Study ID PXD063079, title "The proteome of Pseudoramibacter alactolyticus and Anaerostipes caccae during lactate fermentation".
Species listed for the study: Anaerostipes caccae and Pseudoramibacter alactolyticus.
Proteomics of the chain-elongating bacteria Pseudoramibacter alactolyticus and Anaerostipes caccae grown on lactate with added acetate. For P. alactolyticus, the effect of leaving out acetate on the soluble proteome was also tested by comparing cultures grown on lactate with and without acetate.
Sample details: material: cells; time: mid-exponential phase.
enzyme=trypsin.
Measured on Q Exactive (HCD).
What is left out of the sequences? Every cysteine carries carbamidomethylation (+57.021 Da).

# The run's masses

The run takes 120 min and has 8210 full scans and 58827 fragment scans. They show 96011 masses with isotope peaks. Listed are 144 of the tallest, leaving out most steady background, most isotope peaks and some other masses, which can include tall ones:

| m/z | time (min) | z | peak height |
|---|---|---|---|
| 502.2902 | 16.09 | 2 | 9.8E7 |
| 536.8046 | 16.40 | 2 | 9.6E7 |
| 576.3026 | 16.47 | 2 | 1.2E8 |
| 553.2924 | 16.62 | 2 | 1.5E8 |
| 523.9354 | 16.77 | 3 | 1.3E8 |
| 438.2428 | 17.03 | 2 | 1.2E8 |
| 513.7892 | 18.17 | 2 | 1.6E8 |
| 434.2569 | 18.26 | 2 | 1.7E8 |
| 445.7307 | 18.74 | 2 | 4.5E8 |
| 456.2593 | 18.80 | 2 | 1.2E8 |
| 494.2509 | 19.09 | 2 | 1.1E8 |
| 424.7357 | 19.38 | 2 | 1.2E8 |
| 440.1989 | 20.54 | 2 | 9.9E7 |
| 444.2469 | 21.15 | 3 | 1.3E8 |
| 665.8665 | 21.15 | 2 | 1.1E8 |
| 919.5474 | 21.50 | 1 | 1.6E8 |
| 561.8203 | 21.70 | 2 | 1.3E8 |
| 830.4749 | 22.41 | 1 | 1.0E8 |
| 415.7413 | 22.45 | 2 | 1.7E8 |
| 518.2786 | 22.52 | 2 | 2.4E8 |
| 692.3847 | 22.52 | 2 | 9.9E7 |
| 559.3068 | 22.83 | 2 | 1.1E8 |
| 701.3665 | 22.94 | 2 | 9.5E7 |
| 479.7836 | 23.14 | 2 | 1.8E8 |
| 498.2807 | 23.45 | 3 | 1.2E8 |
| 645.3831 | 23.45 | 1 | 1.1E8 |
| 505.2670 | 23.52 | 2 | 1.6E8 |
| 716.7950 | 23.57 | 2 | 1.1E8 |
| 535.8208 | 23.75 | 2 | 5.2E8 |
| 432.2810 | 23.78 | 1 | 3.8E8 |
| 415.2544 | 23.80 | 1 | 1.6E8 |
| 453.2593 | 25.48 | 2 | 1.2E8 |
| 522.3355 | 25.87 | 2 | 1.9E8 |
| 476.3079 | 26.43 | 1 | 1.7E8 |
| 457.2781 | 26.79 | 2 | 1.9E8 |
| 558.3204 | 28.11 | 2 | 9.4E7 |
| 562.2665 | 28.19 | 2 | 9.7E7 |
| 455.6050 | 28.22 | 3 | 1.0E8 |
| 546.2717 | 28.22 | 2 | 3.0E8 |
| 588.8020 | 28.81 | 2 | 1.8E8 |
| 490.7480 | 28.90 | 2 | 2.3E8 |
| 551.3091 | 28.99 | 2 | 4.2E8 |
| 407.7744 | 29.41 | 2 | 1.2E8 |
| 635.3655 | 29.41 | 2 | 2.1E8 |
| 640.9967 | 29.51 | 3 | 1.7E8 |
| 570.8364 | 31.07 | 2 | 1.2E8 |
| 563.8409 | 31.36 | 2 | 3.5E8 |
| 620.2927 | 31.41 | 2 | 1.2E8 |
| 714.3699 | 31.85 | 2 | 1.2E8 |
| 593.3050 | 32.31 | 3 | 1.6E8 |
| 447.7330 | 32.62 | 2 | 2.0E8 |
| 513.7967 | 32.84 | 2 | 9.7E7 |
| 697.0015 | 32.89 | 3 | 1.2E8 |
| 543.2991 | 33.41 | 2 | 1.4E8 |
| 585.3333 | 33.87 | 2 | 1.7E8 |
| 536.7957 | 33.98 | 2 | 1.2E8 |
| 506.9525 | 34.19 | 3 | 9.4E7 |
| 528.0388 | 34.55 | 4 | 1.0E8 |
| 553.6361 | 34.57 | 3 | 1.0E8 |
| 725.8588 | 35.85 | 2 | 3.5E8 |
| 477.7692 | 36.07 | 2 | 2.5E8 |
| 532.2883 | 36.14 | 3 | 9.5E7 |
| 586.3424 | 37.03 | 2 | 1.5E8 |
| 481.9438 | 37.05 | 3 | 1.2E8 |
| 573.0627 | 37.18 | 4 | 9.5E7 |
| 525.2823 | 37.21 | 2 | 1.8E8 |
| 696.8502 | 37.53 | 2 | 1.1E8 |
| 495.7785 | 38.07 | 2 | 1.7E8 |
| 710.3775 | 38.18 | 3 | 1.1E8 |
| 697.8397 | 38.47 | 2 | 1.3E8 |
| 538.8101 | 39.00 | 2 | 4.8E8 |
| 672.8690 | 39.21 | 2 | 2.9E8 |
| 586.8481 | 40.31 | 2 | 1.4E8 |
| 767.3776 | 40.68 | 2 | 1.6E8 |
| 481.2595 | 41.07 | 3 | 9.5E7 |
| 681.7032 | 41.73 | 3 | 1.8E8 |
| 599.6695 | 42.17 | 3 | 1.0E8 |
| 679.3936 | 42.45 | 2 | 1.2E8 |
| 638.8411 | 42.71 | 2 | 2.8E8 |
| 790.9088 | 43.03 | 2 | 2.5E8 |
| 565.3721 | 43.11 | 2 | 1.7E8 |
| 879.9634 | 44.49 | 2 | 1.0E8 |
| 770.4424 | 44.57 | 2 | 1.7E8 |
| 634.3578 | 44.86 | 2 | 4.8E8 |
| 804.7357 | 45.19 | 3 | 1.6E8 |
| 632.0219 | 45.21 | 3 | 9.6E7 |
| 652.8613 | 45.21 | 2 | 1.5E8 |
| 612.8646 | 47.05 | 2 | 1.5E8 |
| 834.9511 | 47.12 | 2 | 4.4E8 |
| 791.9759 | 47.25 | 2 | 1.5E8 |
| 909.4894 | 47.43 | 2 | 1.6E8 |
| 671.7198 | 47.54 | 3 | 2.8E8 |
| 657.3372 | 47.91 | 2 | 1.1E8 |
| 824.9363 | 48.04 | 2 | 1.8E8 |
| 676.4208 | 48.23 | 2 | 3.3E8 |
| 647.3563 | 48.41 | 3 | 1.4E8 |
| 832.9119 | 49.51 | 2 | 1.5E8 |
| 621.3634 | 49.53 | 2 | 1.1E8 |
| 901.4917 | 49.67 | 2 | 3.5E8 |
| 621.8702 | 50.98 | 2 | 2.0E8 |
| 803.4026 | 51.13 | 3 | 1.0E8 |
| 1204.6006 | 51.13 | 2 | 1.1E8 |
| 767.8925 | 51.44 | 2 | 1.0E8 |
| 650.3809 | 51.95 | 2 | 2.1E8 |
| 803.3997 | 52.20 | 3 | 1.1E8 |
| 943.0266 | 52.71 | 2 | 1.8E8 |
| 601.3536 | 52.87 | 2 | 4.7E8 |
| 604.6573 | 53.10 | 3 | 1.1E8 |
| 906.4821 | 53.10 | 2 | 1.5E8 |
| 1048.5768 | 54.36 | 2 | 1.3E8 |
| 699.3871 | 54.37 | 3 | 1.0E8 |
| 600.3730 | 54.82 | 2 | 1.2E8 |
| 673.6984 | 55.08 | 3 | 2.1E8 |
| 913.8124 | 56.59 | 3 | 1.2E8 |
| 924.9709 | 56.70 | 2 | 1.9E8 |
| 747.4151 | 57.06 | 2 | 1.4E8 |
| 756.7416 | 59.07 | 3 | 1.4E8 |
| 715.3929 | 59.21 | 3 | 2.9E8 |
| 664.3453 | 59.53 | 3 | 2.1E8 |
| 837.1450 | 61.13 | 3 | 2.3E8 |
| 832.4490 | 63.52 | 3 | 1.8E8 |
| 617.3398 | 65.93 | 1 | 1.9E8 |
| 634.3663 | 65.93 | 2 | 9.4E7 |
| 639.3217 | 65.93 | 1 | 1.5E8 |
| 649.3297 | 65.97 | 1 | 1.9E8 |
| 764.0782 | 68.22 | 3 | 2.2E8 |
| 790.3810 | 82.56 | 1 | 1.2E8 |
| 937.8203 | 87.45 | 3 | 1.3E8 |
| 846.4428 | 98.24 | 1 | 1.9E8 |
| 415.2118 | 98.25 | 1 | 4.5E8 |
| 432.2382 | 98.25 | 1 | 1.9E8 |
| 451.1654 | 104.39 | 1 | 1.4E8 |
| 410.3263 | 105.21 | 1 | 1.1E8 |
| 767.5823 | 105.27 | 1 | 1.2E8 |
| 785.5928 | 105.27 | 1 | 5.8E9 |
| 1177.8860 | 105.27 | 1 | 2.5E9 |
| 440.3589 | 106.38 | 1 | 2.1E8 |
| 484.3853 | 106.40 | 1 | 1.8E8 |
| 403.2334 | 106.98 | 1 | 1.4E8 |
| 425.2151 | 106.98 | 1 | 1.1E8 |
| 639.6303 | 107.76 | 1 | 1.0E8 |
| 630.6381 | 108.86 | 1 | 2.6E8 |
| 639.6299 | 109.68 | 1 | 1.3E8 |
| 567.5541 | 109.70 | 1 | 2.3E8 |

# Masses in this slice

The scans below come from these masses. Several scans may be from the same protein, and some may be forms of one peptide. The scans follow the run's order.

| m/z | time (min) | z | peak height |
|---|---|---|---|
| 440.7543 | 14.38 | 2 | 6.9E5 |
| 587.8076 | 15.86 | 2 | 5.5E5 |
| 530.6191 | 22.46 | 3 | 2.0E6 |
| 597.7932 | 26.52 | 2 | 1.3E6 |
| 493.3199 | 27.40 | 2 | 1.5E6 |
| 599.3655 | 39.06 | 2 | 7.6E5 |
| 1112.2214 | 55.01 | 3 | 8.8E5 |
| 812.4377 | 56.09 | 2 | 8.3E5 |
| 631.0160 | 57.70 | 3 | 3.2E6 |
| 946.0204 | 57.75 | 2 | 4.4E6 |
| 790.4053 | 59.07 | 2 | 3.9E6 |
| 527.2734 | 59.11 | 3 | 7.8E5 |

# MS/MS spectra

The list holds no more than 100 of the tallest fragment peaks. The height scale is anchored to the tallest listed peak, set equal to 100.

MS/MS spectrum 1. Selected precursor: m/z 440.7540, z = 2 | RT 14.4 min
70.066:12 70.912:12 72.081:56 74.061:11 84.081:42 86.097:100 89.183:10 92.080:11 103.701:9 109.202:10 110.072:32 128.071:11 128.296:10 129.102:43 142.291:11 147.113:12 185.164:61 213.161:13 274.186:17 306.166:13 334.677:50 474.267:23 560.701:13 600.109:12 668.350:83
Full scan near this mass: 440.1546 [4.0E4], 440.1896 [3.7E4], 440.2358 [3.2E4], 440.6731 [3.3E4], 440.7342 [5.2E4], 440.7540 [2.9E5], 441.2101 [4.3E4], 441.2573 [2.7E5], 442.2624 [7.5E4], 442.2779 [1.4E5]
Plausible peptides:
  VIGHAEVR	95%
Assigned peaks:
- imm. L/I, 86.10
- y6, 668.35
- a2, 185.16
- imm. V, 72.08
- y6 2+, 334.68
- imm. H, 110.07
- y4, 474.27
- y2, 274.19
- b2, 213.16
- y5 2+, 306.17

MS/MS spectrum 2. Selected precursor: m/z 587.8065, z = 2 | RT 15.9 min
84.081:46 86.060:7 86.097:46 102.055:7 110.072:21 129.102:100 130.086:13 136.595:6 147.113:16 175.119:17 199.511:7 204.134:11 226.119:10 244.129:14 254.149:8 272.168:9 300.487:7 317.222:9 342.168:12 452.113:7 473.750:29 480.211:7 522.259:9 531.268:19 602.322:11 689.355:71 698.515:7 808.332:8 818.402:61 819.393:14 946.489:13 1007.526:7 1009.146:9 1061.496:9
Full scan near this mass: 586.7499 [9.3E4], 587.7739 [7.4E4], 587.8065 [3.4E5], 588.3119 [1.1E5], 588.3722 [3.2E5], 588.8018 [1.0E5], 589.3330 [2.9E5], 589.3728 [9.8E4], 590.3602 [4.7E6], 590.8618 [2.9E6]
Plausible peptides:
  IDKESANIER	95%
Assigned peaks:
- y6, 689.36
- y7, 818.40
- imm. K-NH3, 84.08
- imm. L/I, 86.10
- y8 2+, 473.75
- y9 2+, 531.27
- y1, 175.12
- DK internal, 244.13
- y8, 946.49
- y5, 602.32
- y9-H2O 2+, 522.26
- imm. E, 102.06

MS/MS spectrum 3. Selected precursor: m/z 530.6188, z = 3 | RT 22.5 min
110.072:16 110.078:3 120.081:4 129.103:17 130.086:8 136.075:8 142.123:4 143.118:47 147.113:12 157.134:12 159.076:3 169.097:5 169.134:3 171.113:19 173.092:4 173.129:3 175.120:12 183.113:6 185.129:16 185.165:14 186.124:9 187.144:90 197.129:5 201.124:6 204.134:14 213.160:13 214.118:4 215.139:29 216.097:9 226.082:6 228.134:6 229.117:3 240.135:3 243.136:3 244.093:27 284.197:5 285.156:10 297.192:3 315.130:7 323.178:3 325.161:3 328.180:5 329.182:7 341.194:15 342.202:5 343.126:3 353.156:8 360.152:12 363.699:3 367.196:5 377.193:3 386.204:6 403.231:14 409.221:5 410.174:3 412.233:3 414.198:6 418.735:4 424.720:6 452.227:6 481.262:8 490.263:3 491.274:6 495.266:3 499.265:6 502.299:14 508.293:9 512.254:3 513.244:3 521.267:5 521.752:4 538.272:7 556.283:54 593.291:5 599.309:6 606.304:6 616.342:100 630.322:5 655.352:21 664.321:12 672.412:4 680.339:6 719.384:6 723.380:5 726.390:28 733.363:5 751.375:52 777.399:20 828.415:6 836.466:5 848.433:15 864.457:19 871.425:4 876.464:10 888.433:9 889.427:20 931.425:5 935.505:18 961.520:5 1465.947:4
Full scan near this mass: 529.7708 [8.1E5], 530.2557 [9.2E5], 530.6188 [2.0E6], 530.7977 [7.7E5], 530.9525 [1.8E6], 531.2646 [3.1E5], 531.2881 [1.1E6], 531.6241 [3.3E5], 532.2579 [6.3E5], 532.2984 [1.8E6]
Plausible peptides:
  GTLHVGDAIAVGSAHGK	99%
Assigned peaks:
- y6, 556.28
- b8, 751.38
- y8, 726.39
- GDA internal, 244.09
- y7, 655.35
- b9, 864.46
- b10, 935.51
- y1-H2O, 129.10
- imm. H, 110.07
- y3, 341.19
- y2, 204.13
- y1, 147.11
- b5, 508.29
- y2-H2O, 186.12
- GSA internal, 216.10
- GSAH internal, 353.16
- y1-NH3, 130.09
- y6-H2O, 538.27
- y5, 499.27
- AVG internal, 228.13
- b7, 680.34
- b8-H2O, 733.36
- a8, 723.38
- IAV internal, 284.20
- a9, 836.47
- y7 2+, 328.18
- b4, 409.22
- y8 2+, 363.70
- y4, 412.23
- b2, 159.08

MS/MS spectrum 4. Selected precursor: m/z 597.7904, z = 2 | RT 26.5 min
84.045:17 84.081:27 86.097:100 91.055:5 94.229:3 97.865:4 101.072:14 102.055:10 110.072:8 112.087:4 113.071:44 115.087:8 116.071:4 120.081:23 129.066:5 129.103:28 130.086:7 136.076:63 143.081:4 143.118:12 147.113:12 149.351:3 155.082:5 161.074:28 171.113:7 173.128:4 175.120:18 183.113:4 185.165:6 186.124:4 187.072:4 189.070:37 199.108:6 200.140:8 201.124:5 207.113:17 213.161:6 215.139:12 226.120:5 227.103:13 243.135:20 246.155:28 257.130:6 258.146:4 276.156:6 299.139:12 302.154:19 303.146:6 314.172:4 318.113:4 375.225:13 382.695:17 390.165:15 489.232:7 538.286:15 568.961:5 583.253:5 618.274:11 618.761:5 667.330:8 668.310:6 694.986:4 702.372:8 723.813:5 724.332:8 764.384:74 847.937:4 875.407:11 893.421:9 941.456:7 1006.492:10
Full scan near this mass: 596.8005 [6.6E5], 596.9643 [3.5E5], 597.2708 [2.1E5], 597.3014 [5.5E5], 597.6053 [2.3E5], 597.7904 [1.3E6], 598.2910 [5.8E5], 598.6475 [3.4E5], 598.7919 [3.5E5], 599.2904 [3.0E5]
Plausible peptides:
  GMLEPEYVEK	99%
Assigned peaks:
- imm. L/I, 86.10
- y6, 764.38
- imm. Y, 136.08
- b2, 189.07
- a2, 161.07
- y1-H2O, 129.10
- imm. K-NH3, 84.08
- LE internal, 243.14
- b3, 302.15
- imm. E-H2O, 84.05
- y6 2+, 382.70
- y4, 538.29
- PEY internal, 390.17
- EP internal, 227.10
- y3, 375.23
- LE-CO internal, 215.14
- y1, 147.11
- PEYVE internal, 618.27
- y7-H2O, 875.41
- imm. E, 102.06
- y7, 893.42
- y5, 667.33
- y1-NH3, 130.09
- PEYV internal, 489.23
- EP-CO internal, 199.11
- y2, 276.16
- y2-H2O, 258.15

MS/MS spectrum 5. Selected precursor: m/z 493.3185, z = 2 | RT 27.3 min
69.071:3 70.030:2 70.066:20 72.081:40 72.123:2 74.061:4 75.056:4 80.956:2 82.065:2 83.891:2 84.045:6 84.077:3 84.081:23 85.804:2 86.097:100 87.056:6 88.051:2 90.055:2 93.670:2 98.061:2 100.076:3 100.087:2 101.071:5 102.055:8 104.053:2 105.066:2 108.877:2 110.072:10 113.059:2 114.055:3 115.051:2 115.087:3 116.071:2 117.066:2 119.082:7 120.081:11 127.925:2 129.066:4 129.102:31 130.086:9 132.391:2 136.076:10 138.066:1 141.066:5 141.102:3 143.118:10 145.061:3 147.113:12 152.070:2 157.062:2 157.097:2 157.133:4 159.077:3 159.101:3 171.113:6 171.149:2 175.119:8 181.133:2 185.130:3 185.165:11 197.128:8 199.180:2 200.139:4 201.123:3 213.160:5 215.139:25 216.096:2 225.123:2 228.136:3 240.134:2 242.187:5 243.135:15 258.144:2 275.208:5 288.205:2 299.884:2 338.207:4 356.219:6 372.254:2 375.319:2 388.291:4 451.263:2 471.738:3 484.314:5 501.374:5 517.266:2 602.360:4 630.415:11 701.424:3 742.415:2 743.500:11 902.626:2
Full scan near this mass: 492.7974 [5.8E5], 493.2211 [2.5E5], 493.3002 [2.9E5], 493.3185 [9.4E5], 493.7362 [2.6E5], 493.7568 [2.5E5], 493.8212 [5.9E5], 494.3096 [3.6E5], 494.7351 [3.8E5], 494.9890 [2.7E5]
Plausible peptides:
  EIIEILKK	99%
Assigned peaks:
- imm. L/I, 86.10
- y1-H2O, 129.10
- a2, 215.14
- imm. K-NH3, 84.08
- b2, 243.14
- y1, 147.11
- y6, 743.50
- y5, 630.42
- y1-NH3, 130.09
- a1, 102.06
- b3, 356.22
- imm. E-H2O, 84.05
- y4, 501.37
- prec-H2O 2+, 484.31
- y2, 275.21
- y3, 388.29
- b3-H2O, 338.21
- y6 2+, 372.25
- b2-H2O, 225.12

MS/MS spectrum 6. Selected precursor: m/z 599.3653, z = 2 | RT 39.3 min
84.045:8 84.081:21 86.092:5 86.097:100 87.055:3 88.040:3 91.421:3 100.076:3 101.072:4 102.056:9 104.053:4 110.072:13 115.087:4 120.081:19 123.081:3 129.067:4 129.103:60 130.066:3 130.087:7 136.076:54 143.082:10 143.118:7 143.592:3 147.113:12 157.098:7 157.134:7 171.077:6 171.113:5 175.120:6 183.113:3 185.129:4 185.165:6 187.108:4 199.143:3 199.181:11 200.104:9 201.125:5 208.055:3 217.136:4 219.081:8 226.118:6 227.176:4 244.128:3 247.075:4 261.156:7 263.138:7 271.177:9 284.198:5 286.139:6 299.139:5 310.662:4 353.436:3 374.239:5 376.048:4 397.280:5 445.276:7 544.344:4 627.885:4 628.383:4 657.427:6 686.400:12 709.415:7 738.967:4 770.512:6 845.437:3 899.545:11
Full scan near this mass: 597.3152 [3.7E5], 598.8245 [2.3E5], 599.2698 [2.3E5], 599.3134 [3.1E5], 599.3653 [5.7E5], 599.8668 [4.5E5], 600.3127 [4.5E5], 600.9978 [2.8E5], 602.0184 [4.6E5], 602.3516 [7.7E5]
Plausible peptides:
  AAGVEIIVAINK	99%
Assigned peaks:
- imm. L/I, 86.10
- y1-H2O, 129.10
- imm. K-NH3, 84.08
- y1, 147.11
- y8, 899.55
- b2, 143.08
- imm. E, 102.06
- b3, 200.10
- imm. E-H2O, 84.05
- y4, 445.28
- y1-NH3, 130.09
- y2, 261.16
- y6, 657.43
- y7, 770.51
- GVE internal, 286.14
- y3, 374.24
- IVA internal, 284.20
- IIVA internal, 397.28
- a2, 115.09
- y5, 544.34
- y2-NH3, 244.13
- imm. N, 87.06

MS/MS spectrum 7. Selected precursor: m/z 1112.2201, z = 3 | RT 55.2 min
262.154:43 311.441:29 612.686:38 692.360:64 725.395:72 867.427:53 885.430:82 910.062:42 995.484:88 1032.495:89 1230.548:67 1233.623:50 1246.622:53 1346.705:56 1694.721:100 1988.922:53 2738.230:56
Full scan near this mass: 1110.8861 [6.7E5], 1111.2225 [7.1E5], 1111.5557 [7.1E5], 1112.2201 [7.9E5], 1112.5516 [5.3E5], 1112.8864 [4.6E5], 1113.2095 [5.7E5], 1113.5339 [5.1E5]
Plausible peptides:
  VKQELTEYELIPEDWGGTTIFCPVSAHSK	60%
Assigned peaks:
- y9, 1032.50
- y8, 885.43
- y7, 725.40
- b11, 1346.71
- y11, 1246.62
- y18, 1988.92
- y8-H2O, 867.43
- b10, 1233.62

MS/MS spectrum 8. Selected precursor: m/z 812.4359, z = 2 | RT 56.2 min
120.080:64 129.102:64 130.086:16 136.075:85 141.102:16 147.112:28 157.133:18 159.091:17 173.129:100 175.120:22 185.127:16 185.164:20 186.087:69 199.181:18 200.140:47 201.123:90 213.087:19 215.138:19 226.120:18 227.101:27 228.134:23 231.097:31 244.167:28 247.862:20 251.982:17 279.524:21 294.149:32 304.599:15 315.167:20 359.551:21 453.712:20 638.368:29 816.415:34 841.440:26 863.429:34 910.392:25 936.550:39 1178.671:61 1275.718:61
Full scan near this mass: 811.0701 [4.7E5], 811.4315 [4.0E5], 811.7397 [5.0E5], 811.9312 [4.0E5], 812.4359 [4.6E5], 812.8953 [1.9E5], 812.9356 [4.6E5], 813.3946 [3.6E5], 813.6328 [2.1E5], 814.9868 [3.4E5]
Plausible peptides:
  ANYPELSFELVTLK	85%
Assigned peaks:
- imm. Y, 136.08
- b2, 186.09
- imm. F, 120.08
- y1-H2O, 129.10
- y11, 1275.72
- y10, 1178.67
- y8, 936.55
- y11 2+, 638.37
- y1, 147.11
- y1-NH3, 130.09

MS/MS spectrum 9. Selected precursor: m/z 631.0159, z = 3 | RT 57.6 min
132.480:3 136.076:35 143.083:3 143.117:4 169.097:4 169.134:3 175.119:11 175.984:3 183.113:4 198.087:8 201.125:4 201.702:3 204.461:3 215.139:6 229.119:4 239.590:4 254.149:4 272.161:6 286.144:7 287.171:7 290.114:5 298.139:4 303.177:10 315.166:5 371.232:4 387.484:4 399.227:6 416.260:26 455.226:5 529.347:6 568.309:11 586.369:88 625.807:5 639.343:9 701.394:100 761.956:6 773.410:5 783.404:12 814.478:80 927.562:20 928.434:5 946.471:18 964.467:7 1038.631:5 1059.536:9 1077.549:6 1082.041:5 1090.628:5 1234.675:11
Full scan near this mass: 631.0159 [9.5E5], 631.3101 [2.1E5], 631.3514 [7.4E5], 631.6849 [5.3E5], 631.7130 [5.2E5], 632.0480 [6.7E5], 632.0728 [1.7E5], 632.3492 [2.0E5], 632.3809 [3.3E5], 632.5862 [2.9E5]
Plausible peptides:
  ASGVGTIAGSYILDGIIQR	99%
Assigned peaks:
- y6, 701.39
- y5, 586.37
- y7, 814.48
- imm. Y, 136.08
- y3, 416.26
- y8, 927.56
- b11-H2O, 946.47
- b10-H2O, 783.40
- y1, 175.12
- b7-H2O, 568.31
- y11, 1234.68
- y2, 303.18
- b8-H2O, 639.34
- b12-H2O, 1059.54
- b3-H2O, 198.09
- a4, 287.17
- b11, 964.47
- b12, 1077.55
- y4, 529.35
- y7-NH3 2+, 399.23
- TI internal, 215.14
- GTI internal, 272.16
- y9, 1090.63
- b4, 315.17
- b6-H2O, 455.23
- LD-CO internal, 201.13
- LD internal, 229.12
- GTI-H2O internal, 254.15

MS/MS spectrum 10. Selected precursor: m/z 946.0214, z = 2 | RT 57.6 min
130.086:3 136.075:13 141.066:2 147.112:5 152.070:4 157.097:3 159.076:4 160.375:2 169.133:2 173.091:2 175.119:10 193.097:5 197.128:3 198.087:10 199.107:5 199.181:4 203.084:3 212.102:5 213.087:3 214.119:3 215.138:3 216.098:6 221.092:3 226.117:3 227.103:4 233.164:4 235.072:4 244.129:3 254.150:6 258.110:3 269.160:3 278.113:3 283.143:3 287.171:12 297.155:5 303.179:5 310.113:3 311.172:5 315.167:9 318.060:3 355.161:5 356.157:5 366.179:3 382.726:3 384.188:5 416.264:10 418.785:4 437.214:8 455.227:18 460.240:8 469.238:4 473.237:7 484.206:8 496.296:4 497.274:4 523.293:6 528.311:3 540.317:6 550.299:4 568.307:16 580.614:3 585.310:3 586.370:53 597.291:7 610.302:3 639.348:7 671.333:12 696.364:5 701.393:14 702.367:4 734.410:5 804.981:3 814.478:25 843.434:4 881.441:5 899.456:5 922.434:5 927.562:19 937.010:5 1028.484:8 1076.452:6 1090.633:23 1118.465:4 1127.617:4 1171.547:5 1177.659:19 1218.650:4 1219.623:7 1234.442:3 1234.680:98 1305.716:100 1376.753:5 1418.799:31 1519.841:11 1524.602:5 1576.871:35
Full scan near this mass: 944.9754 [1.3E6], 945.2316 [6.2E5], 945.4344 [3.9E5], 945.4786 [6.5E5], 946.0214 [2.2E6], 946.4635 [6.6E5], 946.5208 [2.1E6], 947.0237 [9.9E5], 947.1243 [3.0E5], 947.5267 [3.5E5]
The same neutral mass as scan 9, at another charge and at about the same time. Recurring here: scan 9's y2, y3, y5, y6, y7, y8, y9 and y11.
Plausible peptides:
  ASGVGTIAGSYILDGIIQR	99%
Assigned peaks:
- y12, 1305.72
- y11, 1234.68
- y5, 586.37
- y15, 1576.87
- y13, 1418.80
- y7, 814.48
- y9, 1090.63
- y10, 1177.66
- y8, 927.56
- b6-H2O, 455.23
- b7-H2O, 568.31
- y6, 701.39
- imm. Y, 136.08
- a4, 287.17
- y14, 1519.84
- y1, 175.12
- b3-H2O, 198.09
- y3, 416.26
- b4, 315.17
- b8-H2O, 639.35
- b6, 473.24
- b3, 216.10
- y2, 303.18
- prec-H2O 2+, 937.01
- b4-H2O, 297.16
- b9-H2O, 696.36
- b2, 159.08
- TI-H2O internal, 197.13
- GV internal, 157.10
- SGV internal, 244.13
- TI internal, 215.14
- SGV-H2O internal, 226.12
- GVG internal, 214.12
- b2-H2O, 141.07

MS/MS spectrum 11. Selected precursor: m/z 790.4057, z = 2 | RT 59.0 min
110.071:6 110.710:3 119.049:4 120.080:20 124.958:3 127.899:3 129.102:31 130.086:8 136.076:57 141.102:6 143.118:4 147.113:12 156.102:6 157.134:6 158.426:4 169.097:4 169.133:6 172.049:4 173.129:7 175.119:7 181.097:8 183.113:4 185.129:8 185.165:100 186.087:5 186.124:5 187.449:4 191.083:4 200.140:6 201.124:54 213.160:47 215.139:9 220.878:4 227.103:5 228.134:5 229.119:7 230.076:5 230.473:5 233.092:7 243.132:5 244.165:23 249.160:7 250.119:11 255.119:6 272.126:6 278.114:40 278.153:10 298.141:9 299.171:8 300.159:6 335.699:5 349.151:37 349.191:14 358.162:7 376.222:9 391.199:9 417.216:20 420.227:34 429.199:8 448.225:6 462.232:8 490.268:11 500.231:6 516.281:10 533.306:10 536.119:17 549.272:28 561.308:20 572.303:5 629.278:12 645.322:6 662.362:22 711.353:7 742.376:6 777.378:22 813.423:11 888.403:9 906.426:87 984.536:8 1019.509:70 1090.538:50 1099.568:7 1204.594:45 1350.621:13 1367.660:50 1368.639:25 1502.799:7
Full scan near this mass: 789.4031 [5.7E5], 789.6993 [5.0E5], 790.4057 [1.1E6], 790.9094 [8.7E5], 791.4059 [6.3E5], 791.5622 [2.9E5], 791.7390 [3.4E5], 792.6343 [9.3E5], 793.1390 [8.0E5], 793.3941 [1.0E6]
Plausible peptides:
  VIYNAIEDIEAAMK	99%
Assigned peaks:
- a2, 185.17
- y8, 906.43
- y9, 1019.51
- imm. Y, 136.08
- DI-CO internal, 201.12
- y10, 1090.54
- y12, 1367.66
- b2, 213.16
- y11, 1204.59
- YN internal, 278.11
- YNA internal, 349.15
- y4, 420.23
- y1-H2O, 129.10
- y5, 549.27
- y7, 777.38
- y6, 662.36
- b5, 561.31
- y3, 349.19
- y12-NH3, 1350.62
- y1, 147.11
- YN-CO internal, 250.12
- b4, 490.27
- y2, 278.15
- a5, 533.31
- b3, 376.22
- IYN internal, 391.20
- y8-H2O, 888.40
- IE-CO internal, 215.14
- y1-NH3, 130.09
- AIED internal, 429.20
- NAI internal, 299.17
- IYNA internal, 462.23
- AI internal, 185.13
- IED internal, 358.16
- DI internal, 229.12
- AI-CO internal, 157.13
- y6-NH3, 645.32
- EAA internal, 272.13
- IE internal, 243.13
- NA internal, 186.09

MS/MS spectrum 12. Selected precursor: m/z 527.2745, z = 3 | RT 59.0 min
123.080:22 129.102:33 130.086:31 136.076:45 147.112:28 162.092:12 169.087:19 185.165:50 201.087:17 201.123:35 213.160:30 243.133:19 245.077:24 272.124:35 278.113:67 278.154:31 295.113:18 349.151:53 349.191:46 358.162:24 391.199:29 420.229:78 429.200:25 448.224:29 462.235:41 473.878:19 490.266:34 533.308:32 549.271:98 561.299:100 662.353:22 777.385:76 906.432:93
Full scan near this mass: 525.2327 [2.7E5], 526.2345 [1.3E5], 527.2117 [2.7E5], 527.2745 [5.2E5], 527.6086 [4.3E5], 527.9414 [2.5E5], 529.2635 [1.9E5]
The same neutral mass as scan 11, at another charge and at about the same time. The peaks in common include that scan's y1, y2, y3, y4, y5, y6, y7 and y8.
Plausible peptides:
  VIYNAIEDIEAAMK	99%
Assigned peaks:
- b5, 561.30
- y5, 549.27
- y8, 906.43
- y4, 420.23
- y7, 777.39
- YN internal, 278.11
- YNA internal, 349.15
- a2, 185.17
- y3, 349.19
- imm. Y, 136.08
- IYNA internal, 462.24
- EAA internal, 272.12
- b4, 490.27
- y1-H2O, 129.10
- a5, 533.31
- y1-NH3, 130.09
- y2, 278.15
- b2, 213.16
- IYN internal, 391.20
- y1, 147.11
- AIED internal, 429.20
- ED internal, 245.08
- IED internal, 358.16
- y6, 662.35
- IE internal, 243.13
- EA internal, 201.09

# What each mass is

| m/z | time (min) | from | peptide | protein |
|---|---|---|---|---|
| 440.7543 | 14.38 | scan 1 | VIGHAEVR | infB |
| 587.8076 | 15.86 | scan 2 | IDKESANIER | infB |
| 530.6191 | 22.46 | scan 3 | GTLHVGDAIAVGSAHGK | infB |
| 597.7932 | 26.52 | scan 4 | GMLEPEYVEK | infB |
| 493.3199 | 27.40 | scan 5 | EIIEILKK | infB |
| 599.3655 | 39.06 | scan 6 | AAGVEIIVAINK | infB |
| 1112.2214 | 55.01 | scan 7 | VKQELTEYELIPEDWGGTTIFCPVSAHSK (uncertain) | infB, if the peptide is right |
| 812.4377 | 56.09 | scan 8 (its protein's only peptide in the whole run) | ANYPELSFELVTLK | hemC (rests on one peptide) |
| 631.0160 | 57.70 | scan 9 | ASGVGTIAGSYILDGIIQR | infB |
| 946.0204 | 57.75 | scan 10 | ASGVGTIAGSYILDGIIQR | infB |
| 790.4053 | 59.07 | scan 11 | VIYNAIEDIEAAMK | infB |
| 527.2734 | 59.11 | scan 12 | VIYNAIEDIEAAMK | infB |

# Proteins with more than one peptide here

- Scans 1, 2, 3, 4, 5, 6, 9, 10, 11 and 12: 8 peptides of Translation initiation factor IF-2 (infB, B0MD24, Anaerostipes caccae). These scans cover residues 24-31, 388-409, 489-505, 671-702 and 707-725 of its 788 residues. Scan 7 may belong here too.